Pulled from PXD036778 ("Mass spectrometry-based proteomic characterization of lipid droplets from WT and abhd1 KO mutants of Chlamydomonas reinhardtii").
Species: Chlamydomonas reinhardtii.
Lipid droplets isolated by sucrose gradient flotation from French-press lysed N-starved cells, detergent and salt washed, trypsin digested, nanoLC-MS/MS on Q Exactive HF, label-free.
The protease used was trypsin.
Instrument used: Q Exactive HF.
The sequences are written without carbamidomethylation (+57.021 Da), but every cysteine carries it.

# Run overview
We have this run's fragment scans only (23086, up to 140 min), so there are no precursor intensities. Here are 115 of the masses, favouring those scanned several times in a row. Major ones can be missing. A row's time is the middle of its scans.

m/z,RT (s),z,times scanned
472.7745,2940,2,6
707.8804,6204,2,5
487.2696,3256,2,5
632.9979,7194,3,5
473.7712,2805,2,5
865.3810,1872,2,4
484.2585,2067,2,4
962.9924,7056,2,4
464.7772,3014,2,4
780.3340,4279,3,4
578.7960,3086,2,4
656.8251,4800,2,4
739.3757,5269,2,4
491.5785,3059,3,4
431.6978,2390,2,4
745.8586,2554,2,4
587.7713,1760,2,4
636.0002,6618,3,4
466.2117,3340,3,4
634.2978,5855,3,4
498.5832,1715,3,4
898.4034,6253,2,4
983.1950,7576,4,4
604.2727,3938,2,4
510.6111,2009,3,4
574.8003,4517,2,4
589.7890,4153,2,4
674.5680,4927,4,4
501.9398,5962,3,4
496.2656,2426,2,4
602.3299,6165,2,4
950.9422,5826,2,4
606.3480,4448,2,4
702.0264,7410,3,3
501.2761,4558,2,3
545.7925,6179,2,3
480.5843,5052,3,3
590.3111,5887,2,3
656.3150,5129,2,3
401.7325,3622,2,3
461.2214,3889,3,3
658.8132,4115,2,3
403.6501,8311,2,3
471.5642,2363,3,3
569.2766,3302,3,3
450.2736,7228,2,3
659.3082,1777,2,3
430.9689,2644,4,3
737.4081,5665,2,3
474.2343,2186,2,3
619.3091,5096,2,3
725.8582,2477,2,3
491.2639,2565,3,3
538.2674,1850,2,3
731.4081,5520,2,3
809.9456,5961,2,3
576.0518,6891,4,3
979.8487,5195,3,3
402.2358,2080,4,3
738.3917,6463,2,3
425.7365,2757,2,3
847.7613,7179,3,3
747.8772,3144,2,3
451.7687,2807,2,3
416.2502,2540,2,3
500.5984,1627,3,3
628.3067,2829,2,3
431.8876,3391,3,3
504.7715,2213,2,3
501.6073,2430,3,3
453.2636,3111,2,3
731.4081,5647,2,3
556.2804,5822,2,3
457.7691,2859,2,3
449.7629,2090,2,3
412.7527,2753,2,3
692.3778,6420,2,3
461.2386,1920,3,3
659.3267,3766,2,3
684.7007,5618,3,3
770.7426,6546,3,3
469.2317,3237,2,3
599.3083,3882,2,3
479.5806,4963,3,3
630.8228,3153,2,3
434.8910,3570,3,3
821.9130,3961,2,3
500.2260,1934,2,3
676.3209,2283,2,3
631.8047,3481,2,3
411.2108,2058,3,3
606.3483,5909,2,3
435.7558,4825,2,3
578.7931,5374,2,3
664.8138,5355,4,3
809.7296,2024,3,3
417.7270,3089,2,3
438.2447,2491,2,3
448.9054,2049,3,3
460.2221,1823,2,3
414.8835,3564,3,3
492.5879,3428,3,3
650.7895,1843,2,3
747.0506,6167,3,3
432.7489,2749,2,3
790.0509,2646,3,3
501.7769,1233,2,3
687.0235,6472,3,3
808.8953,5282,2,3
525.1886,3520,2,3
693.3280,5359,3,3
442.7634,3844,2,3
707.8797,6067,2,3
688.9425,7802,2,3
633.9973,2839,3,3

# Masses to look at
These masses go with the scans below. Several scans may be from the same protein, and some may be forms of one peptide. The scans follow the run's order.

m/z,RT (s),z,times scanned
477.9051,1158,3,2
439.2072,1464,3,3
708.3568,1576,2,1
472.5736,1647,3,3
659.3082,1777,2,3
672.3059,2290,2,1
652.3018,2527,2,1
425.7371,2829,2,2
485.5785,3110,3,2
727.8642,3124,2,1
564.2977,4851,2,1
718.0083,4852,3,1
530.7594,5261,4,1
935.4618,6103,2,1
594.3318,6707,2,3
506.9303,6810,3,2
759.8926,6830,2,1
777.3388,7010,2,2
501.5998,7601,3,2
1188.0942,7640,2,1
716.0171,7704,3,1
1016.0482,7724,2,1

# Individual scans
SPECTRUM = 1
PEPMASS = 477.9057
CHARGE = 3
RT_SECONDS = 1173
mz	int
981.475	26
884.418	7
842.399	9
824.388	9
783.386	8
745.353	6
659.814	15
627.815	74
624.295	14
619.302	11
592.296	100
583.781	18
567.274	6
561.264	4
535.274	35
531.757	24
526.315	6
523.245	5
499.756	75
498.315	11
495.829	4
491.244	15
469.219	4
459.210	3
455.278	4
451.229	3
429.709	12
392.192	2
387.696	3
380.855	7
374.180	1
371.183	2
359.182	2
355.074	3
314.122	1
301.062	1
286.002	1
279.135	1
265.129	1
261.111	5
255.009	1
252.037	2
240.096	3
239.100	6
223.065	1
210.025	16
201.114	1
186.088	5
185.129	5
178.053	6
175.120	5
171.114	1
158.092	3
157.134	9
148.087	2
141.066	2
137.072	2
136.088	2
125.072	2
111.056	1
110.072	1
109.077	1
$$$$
Putative IDs:
  LANAPTM[+15.9949]EEQRR - 90%
Protein: Betaine lipid synthase (BTA1, Q6DN05)
Fragment ions:
- 175.120: y1
- 531.757: y8++
- 567.274: y9++
- 624.295: y10++
- 659.814: y11++
- 185.129: b2
- 158.092: y1-NH3
- 499.756: y8-CH4SO++
- 523.245: y8-NH3++
- 535.274: y9-CH4SO++
- 592.296: y10-CH4SO++
- 627.815: y11-CH4SO++
- 157.134: a2

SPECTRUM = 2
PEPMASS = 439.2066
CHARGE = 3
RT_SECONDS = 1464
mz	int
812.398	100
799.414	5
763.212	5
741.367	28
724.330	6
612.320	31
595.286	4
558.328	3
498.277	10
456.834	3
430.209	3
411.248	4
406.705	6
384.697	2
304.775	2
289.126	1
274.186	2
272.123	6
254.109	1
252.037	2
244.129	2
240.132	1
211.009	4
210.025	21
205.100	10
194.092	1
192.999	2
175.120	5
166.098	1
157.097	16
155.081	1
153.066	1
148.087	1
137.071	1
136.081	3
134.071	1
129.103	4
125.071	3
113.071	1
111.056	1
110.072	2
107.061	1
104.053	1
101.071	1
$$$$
Putative IDs:
  TMDGVAENSHVR - 99%
Protein: Betaine lipid synthase (BTA1, Q6DN05)
Fragment ions:
- 175.120: y1
- 274.186: y2
- 411.248: y3
- 498.277: y4
- 612.320: y5
- 741.367: y6
- 812.398: y7
- 406.705: y7++
- 595.286: y5-NH3
- 724.330: y6-NH3
- 205.100: a2
- 129.103: int. GV-CO
- 157.097: int. GV
- 272.123: int. DGV
- 104.053: imm M
- 110.072: imm H

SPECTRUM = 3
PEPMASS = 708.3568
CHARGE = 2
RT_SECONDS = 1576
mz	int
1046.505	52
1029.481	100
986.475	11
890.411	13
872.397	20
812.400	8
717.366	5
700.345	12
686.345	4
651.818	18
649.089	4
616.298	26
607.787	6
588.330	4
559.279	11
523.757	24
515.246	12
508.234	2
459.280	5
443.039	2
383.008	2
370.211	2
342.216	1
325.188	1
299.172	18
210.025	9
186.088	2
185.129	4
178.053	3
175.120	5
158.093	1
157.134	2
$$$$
Compared with scan 1, this peptide measures about 16.00 Da lighter. The peaks in common include scan 1's b2 and y1. Moved by the same mass, divided by the ion's charge: that scan's y8++ to 523.757, y9++ to 559.279, y10++ to 616.298, y11++ to 651.818.
Putative IDs:
  LANAPTMEEQRR - 99%
Protein: Betaine lipid synthase (BTA1, Q6DN05)
Fragment ions:
- 175.120: y1
- 459.280: y3
- 717.366: y5
- 1046.505: y8
- 523.757: y8++
- 559.279: y9++
- 616.298: y10++
- 651.818: y11++
- 185.129: b2
- 299.172: b3
- 370.211: b4
- 158.093: y1-NH3
- 700.345: y5-NH3
- 1029.481: y8-NH3
- 515.246: y8-NH3++
- 607.787: y10-NH3++
- 157.134: a2
- 342.216: a4
- 186.088: int. AN

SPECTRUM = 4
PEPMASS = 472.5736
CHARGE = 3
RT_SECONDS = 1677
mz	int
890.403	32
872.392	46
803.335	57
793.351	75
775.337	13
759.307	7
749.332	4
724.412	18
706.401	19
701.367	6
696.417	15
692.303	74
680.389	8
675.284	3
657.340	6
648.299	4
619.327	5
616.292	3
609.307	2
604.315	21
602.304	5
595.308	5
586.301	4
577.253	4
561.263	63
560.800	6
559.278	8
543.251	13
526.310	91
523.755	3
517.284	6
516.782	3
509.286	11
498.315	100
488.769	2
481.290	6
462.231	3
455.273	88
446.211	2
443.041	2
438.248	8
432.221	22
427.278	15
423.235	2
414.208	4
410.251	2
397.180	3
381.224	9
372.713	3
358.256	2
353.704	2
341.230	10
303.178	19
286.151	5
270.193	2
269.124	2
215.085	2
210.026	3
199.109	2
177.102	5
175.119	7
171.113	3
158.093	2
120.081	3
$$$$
Putative IDs:
  RLANAPTMEEQR - 99%
Protein: Betaine lipid synthase (BTA1, Q6DN05)
Fragment ions:
- 175.119: y1
- 303.178: y2
- 432.221: y3
- 561.263: y4
- 692.303: y5
- 793.351: y6
- 397.180: y6++
- 890.403: y7
- 270.193: b2
- 341.230: b3
- 455.273: b4
- 526.310: b5
- 724.412: b7
- 158.093: y1-NH3
- 286.151: y2-NH3
- 414.208: y3-H2O
- 543.251: y4-H2O
- 675.284: y5-NH3
- 775.337: y6-H2O
- 872.392: y7-H2O
- 438.248: b4-NH3
- 509.286: b5-NH3
- 706.401: b7-H2O
- 353.704: b7-H2O++
- 427.278: a4
- 498.315: a5
- 696.417: a7
- 171.113: int. PT-CO
- 199.109: int. PT

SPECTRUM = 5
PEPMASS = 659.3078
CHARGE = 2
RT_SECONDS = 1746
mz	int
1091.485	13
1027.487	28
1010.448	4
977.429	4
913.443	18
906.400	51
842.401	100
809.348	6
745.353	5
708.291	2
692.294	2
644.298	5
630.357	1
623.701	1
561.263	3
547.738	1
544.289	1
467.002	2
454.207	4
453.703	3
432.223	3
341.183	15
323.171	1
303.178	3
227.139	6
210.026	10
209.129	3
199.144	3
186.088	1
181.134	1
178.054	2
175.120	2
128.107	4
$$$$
Compared with scan 4, the neutral mass is about 98.10 Da lighter. The peaks in common include that scan's y1, y2, y3 and y4.
Putative IDs:
  [+42.0106]-LANAPTM[+15.9949]EEQR - 80%
Protein: Betaine lipid synthase (BTA1, Q6DN05), if the peptide is right
Fragment ions:
- 175.120: y1
- 303.178: y2
- 432.223: y3
- 561.263: y4
- 809.348: y6
- 906.400: y7
- 453.703: y7++
- 977.429: y8
- 1091.485: y9
- 227.139: b2
- 341.183: b3
- 644.298: y5-CH4SO
- 745.353: y6-CH4SO
- 842.401: y7-CH4SO
- 913.443: y8-CH4SO
- 1027.487: y9-CH4SO
- 209.129: b2-H2O
- 323.171: b3-H2O
- 128.107: a1
- 199.144: a2

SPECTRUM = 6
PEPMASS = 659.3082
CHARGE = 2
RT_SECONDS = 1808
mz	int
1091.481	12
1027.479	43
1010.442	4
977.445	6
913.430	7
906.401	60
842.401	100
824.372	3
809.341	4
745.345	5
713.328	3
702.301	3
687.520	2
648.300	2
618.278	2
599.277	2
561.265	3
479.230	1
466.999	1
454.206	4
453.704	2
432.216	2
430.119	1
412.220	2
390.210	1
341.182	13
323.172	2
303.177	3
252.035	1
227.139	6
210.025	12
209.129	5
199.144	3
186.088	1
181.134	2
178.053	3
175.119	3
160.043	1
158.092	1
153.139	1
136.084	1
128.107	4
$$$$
Compared with scan 4, the neutral mass is about 98.10 Da lighter. Recurring here: that scan's y1, y2, y3 and y4.
Putative IDs:
  [+42.0106]-LANAPTM[+15.9949]EEQR - 85%
Protein: Betaine lipid synthase (BTA1, Q6DN05)
Fragment ions:
- 175.119: y1
- 303.177: y2
- 432.216: y3
- 561.265: y4
- 809.341: y6
- 906.401: y7
- 453.704: y7++
- 977.445: y8
- 1091.481: y9
- 227.139: b2
- 341.182: b3
- 412.220: b4
- 158.092: y1-NH3
- 745.345: y6-CH4SO
- 842.401: y7-CH4SO
- 1027.479: y9-CH4SO
- 209.129: b2-H2O
- 323.172: b3-H2O
- 128.107: a1
- 199.144: a2

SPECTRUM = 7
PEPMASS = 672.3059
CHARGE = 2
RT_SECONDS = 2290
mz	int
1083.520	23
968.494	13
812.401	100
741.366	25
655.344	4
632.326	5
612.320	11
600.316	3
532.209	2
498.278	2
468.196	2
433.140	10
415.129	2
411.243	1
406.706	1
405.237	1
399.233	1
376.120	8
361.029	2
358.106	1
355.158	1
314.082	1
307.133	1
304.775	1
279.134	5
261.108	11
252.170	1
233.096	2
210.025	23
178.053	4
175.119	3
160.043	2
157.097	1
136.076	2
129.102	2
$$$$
Against scan 2, the neutral mass is about 28.00 Da heavier. Shared peaks include scan 2's y1, y3, y4, y5, y6, y7 and y7++.
Putative IDs:
  [+27.9949]-TMDGVAENSHVR - 75%
  T[+27.9949]MDGVAENSHVR - 15%
Protein: Betaine lipid synthase (BTA1, Q6DN05)
Fragment ions (best match):
- 175.119: y1
- 411.243: y3
- 498.278: y4
- 612.320: y5
- 741.366: y6
- 812.401: y7
- 406.706: y7++
- 968.494: y9
- 1083.520: y10
- 376.120: b3
- 433.140: b4
- 532.209: b5
- 358.106: b3-H2O
- 415.129: b4-H2O
- 233.096: a2
- 129.102: int. GV-CO
- 157.097: int. GV

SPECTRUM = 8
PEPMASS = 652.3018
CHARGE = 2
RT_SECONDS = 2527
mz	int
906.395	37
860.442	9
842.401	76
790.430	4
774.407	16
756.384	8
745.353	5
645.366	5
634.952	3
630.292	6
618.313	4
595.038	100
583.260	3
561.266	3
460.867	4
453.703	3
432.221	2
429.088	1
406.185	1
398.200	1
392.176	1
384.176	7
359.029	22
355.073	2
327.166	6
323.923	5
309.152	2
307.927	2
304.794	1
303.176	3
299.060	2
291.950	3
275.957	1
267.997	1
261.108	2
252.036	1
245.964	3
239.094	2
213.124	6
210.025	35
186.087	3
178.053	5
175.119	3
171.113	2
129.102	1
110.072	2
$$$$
Relative to scan 6, the neutral mass is about 14.01 Da lighter. The peaks in common include that scan's y1, y2, y3, y4, y7 and y7++. Moved by the same mass: that scan's b2 to 213.124, b3 to 327.166, b4 to 398.200.
Putative IDs:
  [+27.9949]-LANAPTM[+15.9949]EEQR - 85%
Protein: Betaine lipid synthase (BTA1, Q6DN05)
Fragment ions:
- 175.119: y1
- 303.176: y2
- 432.221: y3
- 561.266: y4
- 906.395: y7
- 453.703: y7++
- 213.124: b2
- 327.166: b3
- 398.200: b4
- 745.353: y6-CH4SO
- 842.401: y7-CH4SO
- 309.152: b3-H2O

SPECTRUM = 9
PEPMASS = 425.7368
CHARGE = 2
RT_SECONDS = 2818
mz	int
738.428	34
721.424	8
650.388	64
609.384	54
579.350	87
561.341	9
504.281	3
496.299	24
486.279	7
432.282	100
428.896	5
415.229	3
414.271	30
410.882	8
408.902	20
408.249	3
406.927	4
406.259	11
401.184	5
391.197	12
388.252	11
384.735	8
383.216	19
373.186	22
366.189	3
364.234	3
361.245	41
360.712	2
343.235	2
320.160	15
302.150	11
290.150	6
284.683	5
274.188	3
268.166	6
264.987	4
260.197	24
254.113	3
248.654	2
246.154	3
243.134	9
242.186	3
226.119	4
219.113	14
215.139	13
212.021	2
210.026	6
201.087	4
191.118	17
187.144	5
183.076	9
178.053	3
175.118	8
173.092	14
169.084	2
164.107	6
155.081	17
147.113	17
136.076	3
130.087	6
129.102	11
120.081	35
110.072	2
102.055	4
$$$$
Putative IDs:
  EAAFATLK - 99%
Protein: Betaine lipid synthase (BTA1, Q6DN05)
Fragment ions:
- 147.113: y1
- 260.197: y2
- 361.245: y3
- 432.282: y4
- 579.350: y5
- 650.388: y6
- 721.424: y7
- 201.087: b2
- 129.102: y1-H2O
- 130.087: y1-NH3
- 242.186: y2-H2O
- 343.235: y3-H2O
- 414.271: y4-H2O
- 561.341: y5-H2O
- 183.076: b2-H2O
- 254.113: b3-H2O
- 401.184: b4-H2O
- 102.055: a1
- 173.092: a2
- 187.144: int. TL-CO
- 191.118: int. AF-CO
- 215.139: int. TL
- 219.113: int. AF
- 290.150: int. AAF
- 302.150: int. FAT-H2O
- 320.160: int. FAT
- 391.197: int. AFAT
- 120.081: imm F

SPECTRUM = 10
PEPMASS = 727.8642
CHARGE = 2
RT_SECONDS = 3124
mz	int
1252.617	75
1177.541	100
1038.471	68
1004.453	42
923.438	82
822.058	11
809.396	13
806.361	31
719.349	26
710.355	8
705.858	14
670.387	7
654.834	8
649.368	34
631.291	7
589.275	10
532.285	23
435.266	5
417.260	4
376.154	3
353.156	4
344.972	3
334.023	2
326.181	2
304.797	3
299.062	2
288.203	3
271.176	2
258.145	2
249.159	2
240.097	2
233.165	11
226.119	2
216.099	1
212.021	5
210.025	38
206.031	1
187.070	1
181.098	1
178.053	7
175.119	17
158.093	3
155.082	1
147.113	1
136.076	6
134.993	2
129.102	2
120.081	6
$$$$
Putative IDs:
  FLRDNCPTYLR - 99%
Protein: Betaine lipid synthase (BTA1, Q6DN05)
Fragment ions:
- 175.119: y1
- 288.203: y2
- 649.368: y5
- 809.396: y6
- 923.438: y7
- 1038.471: y8
- 417.260: b3
- 532.285: b4
- 806.361: b6
- 1004.453: b8
- 158.093: y1-NH3
- 271.176: y2-NH3
- 1177.541: y9-NH3
- 589.275: y9-NH3++
- 233.165: a2
- 719.349: parent-NH3++
- 120.081: imm F
- 136.076: imm Y

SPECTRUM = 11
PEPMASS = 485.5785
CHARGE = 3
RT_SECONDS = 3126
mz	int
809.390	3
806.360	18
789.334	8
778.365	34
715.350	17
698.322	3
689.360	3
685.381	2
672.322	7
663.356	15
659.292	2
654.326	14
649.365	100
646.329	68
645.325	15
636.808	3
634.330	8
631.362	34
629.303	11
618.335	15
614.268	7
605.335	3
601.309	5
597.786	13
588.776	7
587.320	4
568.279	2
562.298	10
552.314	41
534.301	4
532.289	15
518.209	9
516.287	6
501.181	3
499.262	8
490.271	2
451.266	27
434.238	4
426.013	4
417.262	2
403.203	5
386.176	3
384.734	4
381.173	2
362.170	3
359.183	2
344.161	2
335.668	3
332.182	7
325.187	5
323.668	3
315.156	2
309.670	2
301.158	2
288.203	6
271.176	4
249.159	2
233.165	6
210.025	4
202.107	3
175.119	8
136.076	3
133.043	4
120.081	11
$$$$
Same neutral mass as scan 10, at another charge and at about the same time. The peaks in common include scan 10's b3, b4, b6, y1, y2, y5 and y6.
Putative IDs:
  FLRDNCPTYLR - 99%
Protein: Betaine lipid synthase (BTA1, Q6DN05)
Fragment ions:
- 175.119: y1
- 288.203: y2
- 451.266: y3
- 552.314: y4
- 649.365: y5
- 325.187: y5++
- 809.390: y6
- 597.786: y9++
- 654.326: y10++
- 417.262: b3
- 532.289: b4
- 646.329: b5
- 323.668: b5++
- 806.360: b6
- 271.176: y2-NH3
- 434.238: y3-NH3
- 534.301: y4-H2O
- 588.776: y9-H2O++
- 645.325: y10-H2O++
- 629.303: b5-NH3
- 315.156: b5-NH3++
- 789.334: b6-NH3
- 233.165: a2
- 618.335: a5
- 778.365: a6
- 344.161: int. PTY-H2O
- 362.170: int. PTY
- 386.176: int. RDN
- 499.262: int. LRDN
- 120.081: imm F
- 133.043: imm C(cam)
- 136.076: imm Y

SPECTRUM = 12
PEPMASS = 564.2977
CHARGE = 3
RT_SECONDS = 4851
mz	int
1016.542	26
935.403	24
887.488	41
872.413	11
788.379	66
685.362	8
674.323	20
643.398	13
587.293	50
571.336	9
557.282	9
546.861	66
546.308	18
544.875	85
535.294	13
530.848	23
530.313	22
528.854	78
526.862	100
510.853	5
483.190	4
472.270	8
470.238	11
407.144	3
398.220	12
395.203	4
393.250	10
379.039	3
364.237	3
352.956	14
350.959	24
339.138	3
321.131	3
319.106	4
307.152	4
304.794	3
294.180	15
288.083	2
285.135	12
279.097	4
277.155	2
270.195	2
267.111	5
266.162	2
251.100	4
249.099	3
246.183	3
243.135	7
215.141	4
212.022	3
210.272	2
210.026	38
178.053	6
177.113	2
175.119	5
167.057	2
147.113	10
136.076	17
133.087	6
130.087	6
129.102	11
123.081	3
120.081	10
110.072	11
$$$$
Putative IDs:
  RLW[+15.9949]DSNM[+15.9949]LIHFVK - 90%
Protein: Betaine lipid synthase (BTA1, Q6DN05)
Fragment ions:
- 147.113: y1
- 246.183: y2
- 393.250: y3
- 530.313: y4
- 643.398: y5
- 270.195: b2
- 472.270: b3
- 587.293: b4
- 674.323: b5
- 788.379: b6
- 935.403: b7
- 129.102: y1-H2O
- 130.087: y1-NH3
- 364.237: int. LIH
- 398.220: int. IHF
- 110.072: imm H
- 120.081: imm F

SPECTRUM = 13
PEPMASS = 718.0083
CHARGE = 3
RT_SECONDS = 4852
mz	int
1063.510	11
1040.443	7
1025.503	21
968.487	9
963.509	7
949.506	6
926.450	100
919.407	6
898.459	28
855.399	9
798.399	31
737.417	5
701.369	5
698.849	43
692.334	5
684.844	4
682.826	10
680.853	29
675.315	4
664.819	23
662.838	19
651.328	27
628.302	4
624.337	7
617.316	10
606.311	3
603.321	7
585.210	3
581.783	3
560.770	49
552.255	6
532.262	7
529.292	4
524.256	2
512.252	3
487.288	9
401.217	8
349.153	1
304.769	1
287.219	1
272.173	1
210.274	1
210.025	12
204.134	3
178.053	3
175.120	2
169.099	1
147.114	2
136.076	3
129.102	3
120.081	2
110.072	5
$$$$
Putative IDs:
  RLW[+31.9898]YFQHGLYYQGGM[+15.9949]GK - 85%
Protein: Betaine lipid synthase (BTA1, Q6DN05)
Fragment ions:
- 147.114: y1
- 204.134: y2
- 919.407: y8
- 651.328: b4
- 798.399: b5
- 926.450: b6
- 1063.510: b7
- 532.262: b7++
- 560.770: b8++
- 617.316: b9++
- 698.849: b10++
- 129.102: y1-H2O
- 401.217: y5-CH4SO
- 855.399: y8-CH4SO
- 968.487: y9-CH4SO
- 552.255: b8-NH3++
- 898.459: a6
- 349.153: int. YQG
- 110.072: imm H
- 120.081: imm F
- 136.076: imm Y

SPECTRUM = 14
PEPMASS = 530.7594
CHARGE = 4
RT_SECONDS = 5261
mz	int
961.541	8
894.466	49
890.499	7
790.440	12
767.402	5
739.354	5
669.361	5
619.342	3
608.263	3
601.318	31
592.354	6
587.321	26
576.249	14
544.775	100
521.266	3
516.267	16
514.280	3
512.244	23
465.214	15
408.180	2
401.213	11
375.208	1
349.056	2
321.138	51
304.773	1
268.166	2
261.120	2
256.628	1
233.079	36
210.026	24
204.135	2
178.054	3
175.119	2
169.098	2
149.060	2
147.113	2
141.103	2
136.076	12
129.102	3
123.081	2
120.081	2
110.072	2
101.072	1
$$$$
Against scan 13, this peptide measures about 31.99 Da lighter. The peaks in common include that scan's y1 and y2. Shifted by that mass, divided by the ion's charge: that scan's b4 to 619.342, b6 to 894.466, b7++ to 516.267, b8++ to 544.775, b9++ to 601.318.
Putative IDs:
  RLWYFQHGLYYQGGM[+15.9949]GK - 99%
Protein: Betaine lipid synthase (BTA1, Q6DN05)
Fragment ions:
- 147.113: y1
- 204.135: y2
- 465.214: y5
- 619.342: b4
- 894.466: b6
- 516.267: b7++
- 544.775: b8++
- 601.318: b9++
- 401.213: b9+++
- 129.102: y1-H2O
- 576.249: y6-NH3
- 101.072: imm Q
- 110.072: imm H
- 120.081: imm F
- 136.076: imm Y

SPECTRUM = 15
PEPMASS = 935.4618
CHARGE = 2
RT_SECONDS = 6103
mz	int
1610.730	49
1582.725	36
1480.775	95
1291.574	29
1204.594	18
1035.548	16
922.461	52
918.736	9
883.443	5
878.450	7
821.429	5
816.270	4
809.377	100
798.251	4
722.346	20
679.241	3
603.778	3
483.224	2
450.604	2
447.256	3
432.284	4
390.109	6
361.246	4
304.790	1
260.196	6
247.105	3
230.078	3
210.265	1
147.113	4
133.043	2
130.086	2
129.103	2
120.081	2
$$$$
Relative to scan 9, this peptide measures about 1019.45 Da heavier. Shared peaks include that scan's y1, y2, y3 and y4.
Putative IDs:
  DNCPTYLREAAFATLK - 90%
Protein: Betaine lipid synthase (BTA1, Q6DN05)
Fragment ions:
- 147.113: y1
- 260.196: y2
- 361.246: y3
- 432.284: y4
- 230.078: b2
- 390.109: b3
- 1291.574: b11
- 1610.730: b14
- 129.103: y1-H2O
- 130.086: y1-NH3
- 1582.725: a14
- 120.081: imm F
- 133.043: imm C(cam)

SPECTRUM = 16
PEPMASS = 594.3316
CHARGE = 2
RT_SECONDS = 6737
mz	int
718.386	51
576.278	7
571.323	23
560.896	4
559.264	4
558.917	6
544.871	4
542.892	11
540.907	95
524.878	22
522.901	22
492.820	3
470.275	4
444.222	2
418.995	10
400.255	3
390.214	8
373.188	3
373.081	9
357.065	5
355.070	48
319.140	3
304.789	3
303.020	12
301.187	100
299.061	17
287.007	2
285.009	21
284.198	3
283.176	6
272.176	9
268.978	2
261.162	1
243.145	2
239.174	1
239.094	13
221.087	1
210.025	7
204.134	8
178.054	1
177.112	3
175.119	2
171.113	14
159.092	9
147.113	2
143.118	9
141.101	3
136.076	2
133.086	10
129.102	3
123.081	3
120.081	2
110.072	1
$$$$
Putative IDs:
  AVLWFGGGVPGK - 99%
Protein: Betaine lipid synthase (BTA1, Q6DN05)
Fragment ions:
- 147.113: y1
- 204.134: y2
- 301.187: y3
- 400.255: y4
- 571.323: y7
- 718.386: y8
- 171.113: b2
- 284.198: b3
- 470.275: b4
- 129.102: y1-H2O
- 283.176: y3-H2O
- 444.222: y9-NH3++
- 143.118: a2
- 319.140: int. FGGG
- 120.081: imm F
- 159.092: imm W

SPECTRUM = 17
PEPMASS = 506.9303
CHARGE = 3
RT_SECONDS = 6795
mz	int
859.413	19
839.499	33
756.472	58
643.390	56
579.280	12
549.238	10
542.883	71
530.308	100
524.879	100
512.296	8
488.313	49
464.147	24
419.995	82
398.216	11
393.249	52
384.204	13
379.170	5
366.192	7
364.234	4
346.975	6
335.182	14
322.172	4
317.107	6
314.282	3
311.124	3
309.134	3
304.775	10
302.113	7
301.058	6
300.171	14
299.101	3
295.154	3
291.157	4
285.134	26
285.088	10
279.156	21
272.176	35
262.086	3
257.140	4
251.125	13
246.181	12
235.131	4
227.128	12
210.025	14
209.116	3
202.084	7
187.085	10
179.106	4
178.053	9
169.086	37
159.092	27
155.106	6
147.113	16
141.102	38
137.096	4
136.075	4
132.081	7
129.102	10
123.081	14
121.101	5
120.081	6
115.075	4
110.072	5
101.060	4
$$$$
Relative to scan 12, this peptide measures about 172.10 Da lighter. Shared peaks include scan 12's y1, y2, y3, y4 and y5. Moved by the same mass: scan 12's b3 to 300.171 (b2 here).
Putative IDs:
  LWDSNM[+15.9949]LIHFVK - 99%
Protein: Betaine lipid synthase (BTA1, Q6DN05)
Fragment ions:
- 147.113: y1
- 246.181: y2
- 393.249: y3
- 530.308: y4
- 643.390: y5
- 756.472: y6
- 300.171: b2
- 129.102: y1-H2O
- 512.296: y4-H2O
- 272.176: a2
- 317.107: int. DSN
- 364.234: int. LIH
- 384.204: int. HFV
- 398.216: int. IHF
- 464.147: int. DSNM[+15.9949]
- 110.072: imm H
- 120.081: imm F
- 159.092: imm W

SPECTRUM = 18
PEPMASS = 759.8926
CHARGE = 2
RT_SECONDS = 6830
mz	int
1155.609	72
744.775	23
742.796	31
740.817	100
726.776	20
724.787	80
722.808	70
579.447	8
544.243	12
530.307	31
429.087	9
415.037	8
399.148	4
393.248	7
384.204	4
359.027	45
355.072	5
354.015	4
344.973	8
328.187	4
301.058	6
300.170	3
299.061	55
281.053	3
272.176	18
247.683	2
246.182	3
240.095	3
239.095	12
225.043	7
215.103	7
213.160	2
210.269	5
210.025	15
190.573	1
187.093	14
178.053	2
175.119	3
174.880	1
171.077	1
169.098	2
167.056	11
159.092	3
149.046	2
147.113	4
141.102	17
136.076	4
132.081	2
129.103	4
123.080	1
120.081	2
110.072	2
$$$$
Same neutral mass as scan 17, at another charge. The peaks in common include scan 17's b2, y1, y2, y3 and y4.
Putative IDs:
  LWDSNM[+15.9949]LIHFVK - 90%
Protein: Betaine lipid synthase (BTA1, Q6DN05)
Fragment ions:
- 147.113: y1
- 246.182: y2
- 393.248: y3
- 530.307: y4
- 300.170: b2
- 129.103: y1-H2O
- 1155.609: y10-CH4SO
- 272.176: a2
- 110.072: imm H
- 120.081: imm F
- 159.092: imm W

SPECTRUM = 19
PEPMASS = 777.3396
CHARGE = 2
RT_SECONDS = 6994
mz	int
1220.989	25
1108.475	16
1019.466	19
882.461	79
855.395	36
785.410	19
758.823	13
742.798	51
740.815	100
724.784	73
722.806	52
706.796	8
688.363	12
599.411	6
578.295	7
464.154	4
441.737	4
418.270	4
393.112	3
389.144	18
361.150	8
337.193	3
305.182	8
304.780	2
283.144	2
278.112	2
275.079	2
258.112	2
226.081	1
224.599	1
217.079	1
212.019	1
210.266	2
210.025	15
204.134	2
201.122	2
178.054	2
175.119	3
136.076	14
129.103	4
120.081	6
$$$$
Putative IDs:
  [-17.0265]-QNYFYYNCLTGK - 99%
Protein: Betaine lipid synthase (BTA1, Q6DN05)
Fragment ions:
- 204.134: y2
- 305.182: y3
- 418.270: y4
- 578.295: y5
- 855.395: y7
- 226.081: b2
- 389.144: b3
- 129.103: y1-H2O
- 361.150: a3
- 120.081: imm F
- 136.076: imm Y

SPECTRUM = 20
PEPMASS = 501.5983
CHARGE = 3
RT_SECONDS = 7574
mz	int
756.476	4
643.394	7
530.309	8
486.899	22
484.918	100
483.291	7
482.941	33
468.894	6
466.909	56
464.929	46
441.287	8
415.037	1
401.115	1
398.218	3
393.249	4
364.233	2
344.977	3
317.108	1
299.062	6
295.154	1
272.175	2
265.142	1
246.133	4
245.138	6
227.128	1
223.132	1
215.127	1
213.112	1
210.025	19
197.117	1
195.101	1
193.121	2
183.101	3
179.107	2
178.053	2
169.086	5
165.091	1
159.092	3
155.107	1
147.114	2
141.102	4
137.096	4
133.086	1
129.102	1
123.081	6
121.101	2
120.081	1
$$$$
Against scan 17, this peptide measures about 16.00 Da lighter. Recurring here: that scan's y1, y3, y4, y5 and y6.
Putative IDs:
  LWDSNMLIHFVK - 90%
Protein: Betaine lipid synthase (BTA1, Q6DN05)
Fragment ions:
- 147.114: y1
- 393.249: y3
- 530.309: y4
- 643.394: y5
- 756.476: y6
- 129.102: y1-H2O
- 272.175: a2
- 120.081: imm F
- 159.092: imm W

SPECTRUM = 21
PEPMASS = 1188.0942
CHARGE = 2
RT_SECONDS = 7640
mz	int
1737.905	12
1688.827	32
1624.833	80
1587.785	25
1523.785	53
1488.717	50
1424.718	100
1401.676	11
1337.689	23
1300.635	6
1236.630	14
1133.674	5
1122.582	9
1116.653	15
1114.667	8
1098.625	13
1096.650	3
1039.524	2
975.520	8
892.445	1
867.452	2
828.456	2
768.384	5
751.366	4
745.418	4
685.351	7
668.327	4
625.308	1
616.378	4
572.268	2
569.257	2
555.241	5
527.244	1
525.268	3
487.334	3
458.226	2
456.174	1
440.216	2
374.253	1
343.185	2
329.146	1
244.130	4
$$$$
Putative IDs:
  SGVVDNLTVSTNFFM[+15.9949]EELKAR as its M+2 isotope - 99%
Protein: Betaine lipid synthase (BTA1, Q6DN05)
Fragment ions:
- 374.253: y3
- 487.334: y4
- 616.378: y5
- 745.418: y6
- 1039.524: y8
- 1300.635: y10
- 1401.676: y11
- 1488.717: y12
- 1587.785: y13
- 1688.827: y14
- 244.130: b3
- 458.226: b5
- 572.268: b6
- 685.351: b7
- 828.456: y7-CH4SO
- 975.520: y8-CH4SO
- 1236.630: y10-CH4SO
- 1337.689: y11-CH4SO
- 1424.718: y12-CH4SO
- 1523.785: y13-CH4SO
- 1624.833: y14-CH4SO
- 440.216: b5-H2O
- 555.241: b6-NH3
- 668.327: b7-NH3
- 768.384: b8-H2O
- 867.452: b9-H2O
- 329.146: int. VDN

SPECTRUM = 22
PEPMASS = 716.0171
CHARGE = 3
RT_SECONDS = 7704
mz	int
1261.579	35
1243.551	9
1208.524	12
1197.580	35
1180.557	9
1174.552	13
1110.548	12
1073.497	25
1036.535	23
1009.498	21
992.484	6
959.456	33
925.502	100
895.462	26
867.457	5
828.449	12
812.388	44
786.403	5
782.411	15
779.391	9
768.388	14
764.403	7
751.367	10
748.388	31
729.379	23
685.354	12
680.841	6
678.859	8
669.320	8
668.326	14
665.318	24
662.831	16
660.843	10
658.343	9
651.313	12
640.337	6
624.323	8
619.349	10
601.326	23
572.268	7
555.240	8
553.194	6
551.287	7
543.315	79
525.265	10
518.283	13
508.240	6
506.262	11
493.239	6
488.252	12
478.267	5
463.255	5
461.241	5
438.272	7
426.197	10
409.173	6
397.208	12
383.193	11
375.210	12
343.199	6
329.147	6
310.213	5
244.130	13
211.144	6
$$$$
Putative IDs:
  SGVVDNLTVSTNFFM[+15.9949]EELK - 99%
Protein: Betaine lipid synthase (BTA1, Q6DN05)
Fragment ions:
- 518.283: y4
- 665.318: y5
- 812.388: y6
- 959.456: y7
- 1073.497: y8
- 1174.552: y9
- 1261.579: y10
- 244.130: b3
- 343.199: b4
- 572.268: b6
- 685.354: b7
- 786.403: b8
- 748.388: y6-CH4SO
- 895.462: y7-CH4SO
- 1009.498: y8-CH4SO
- 1110.548: y9-CH4SO
- 1197.580: y10-CH4SO
- 992.484: y17-H2O++
- 555.240: b6-NH3
- 668.326: b7-NH3
- 768.388: b8-H2O
- 867.457: b9-H2O
- 329.147: int. VDN
- 553.194: int. FM[+15.9949]EE
Probably mixed in: LSAAYLYPLVQPVADPALDK, 3+, precursor 715.39. Ions: b5 506.262, y5 543.315, b6 619.349, y6 658.343, y7 729.379, b7 782.411, y8 828.449, y9 925.502

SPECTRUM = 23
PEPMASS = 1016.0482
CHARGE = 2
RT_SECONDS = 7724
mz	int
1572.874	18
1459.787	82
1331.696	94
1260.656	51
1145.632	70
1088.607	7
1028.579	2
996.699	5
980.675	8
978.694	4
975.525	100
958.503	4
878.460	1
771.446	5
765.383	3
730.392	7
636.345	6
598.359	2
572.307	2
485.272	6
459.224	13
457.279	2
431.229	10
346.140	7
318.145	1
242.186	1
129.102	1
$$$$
Putative IDs:
  [-17.0265]-QYALIKADGIPIENYIAR - 99%
Protein: Betaine lipid synthase (BTA1, Q6DN05)
Fragment ions:
- 636.345: y5
- 765.383: y6
- 975.525: y8
- 1088.607: y9
- 1145.632: y10
- 1260.656: y11
- 1331.696: y12
- 1459.787: y13
- 730.392: y13++
- 1572.874: y14
- 346.140: b3
- 459.224: b4
- 572.307: b5
- 771.446: b7
- 958.503: y8-NH3
- 318.145: a3
- 431.229: a4
- 242.186: int. IK

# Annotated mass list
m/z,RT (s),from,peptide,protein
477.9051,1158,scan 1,LANAPTM[+15.9949]EEQRR,BTA1
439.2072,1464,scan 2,TMDGVAENSHVR,BTA1
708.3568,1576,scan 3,LANAPTMEEQRR,BTA1
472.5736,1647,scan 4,RLANAPTMEEQR,BTA1
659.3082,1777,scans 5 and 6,[+42.0106]-LANAPTM[+15.9949]EEQR,BTA1
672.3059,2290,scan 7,[+27.9949]-TMDGVAENSHVR (site uncertain),BTA1
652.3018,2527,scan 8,[+27.9949]-LANAPTM[+15.9949]EEQR,BTA1
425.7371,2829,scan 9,EAAFATLK,BTA1
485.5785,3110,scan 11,FLRDNCPTYLR,BTA1
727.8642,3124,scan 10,FLRDNCPTYLR,BTA1
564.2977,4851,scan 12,RLW[+15.9949]DSNM[+15.9949]LIHFVK,BTA1
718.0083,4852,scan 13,RLW[+31.9898]YFQHGLYYQGGM[+15.9949]GK,BTA1
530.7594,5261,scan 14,RLWYFQHGLYYQGGM[+15.9949]GK,BTA1
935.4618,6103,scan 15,DNCPTYLREAAFATLK,BTA1
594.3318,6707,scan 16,AVLWFGGGVPGK,BTA1
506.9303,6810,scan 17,LWDSNM[+15.9949]LIHFVK,BTA1
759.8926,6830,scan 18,LWDSNM[+15.9949]LIHFVK,BTA1
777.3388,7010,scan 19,[-17.0265]-QNYFYYNCLTGK,BTA1
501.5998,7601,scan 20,LWDSNMLIHFVK,BTA1
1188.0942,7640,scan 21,SGVVDNLTVSTNFFM[+15.9949]EELKAR as its M+2 isotope,BTA1
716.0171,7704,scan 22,SGVVDNLTVSTNFFM[+15.9949]EELK,BTA1
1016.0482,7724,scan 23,[-17.0265]-QYALIKADGIPIENYIAR,BTA1

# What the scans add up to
- Scans 1, 2, 3, 4, 6, 7, 8, 9, 10, 11, 12, 13, 14, 15, 16, 17, 18, 19, 20, 21, 22 and 23: 15 peptides of Betaine lipid synthase (BTA1, Q6DN05). These scans cover residues 400-416, 436-460, 482-523 and 525-576 of its 666 residues. Scan 5 may belong here too.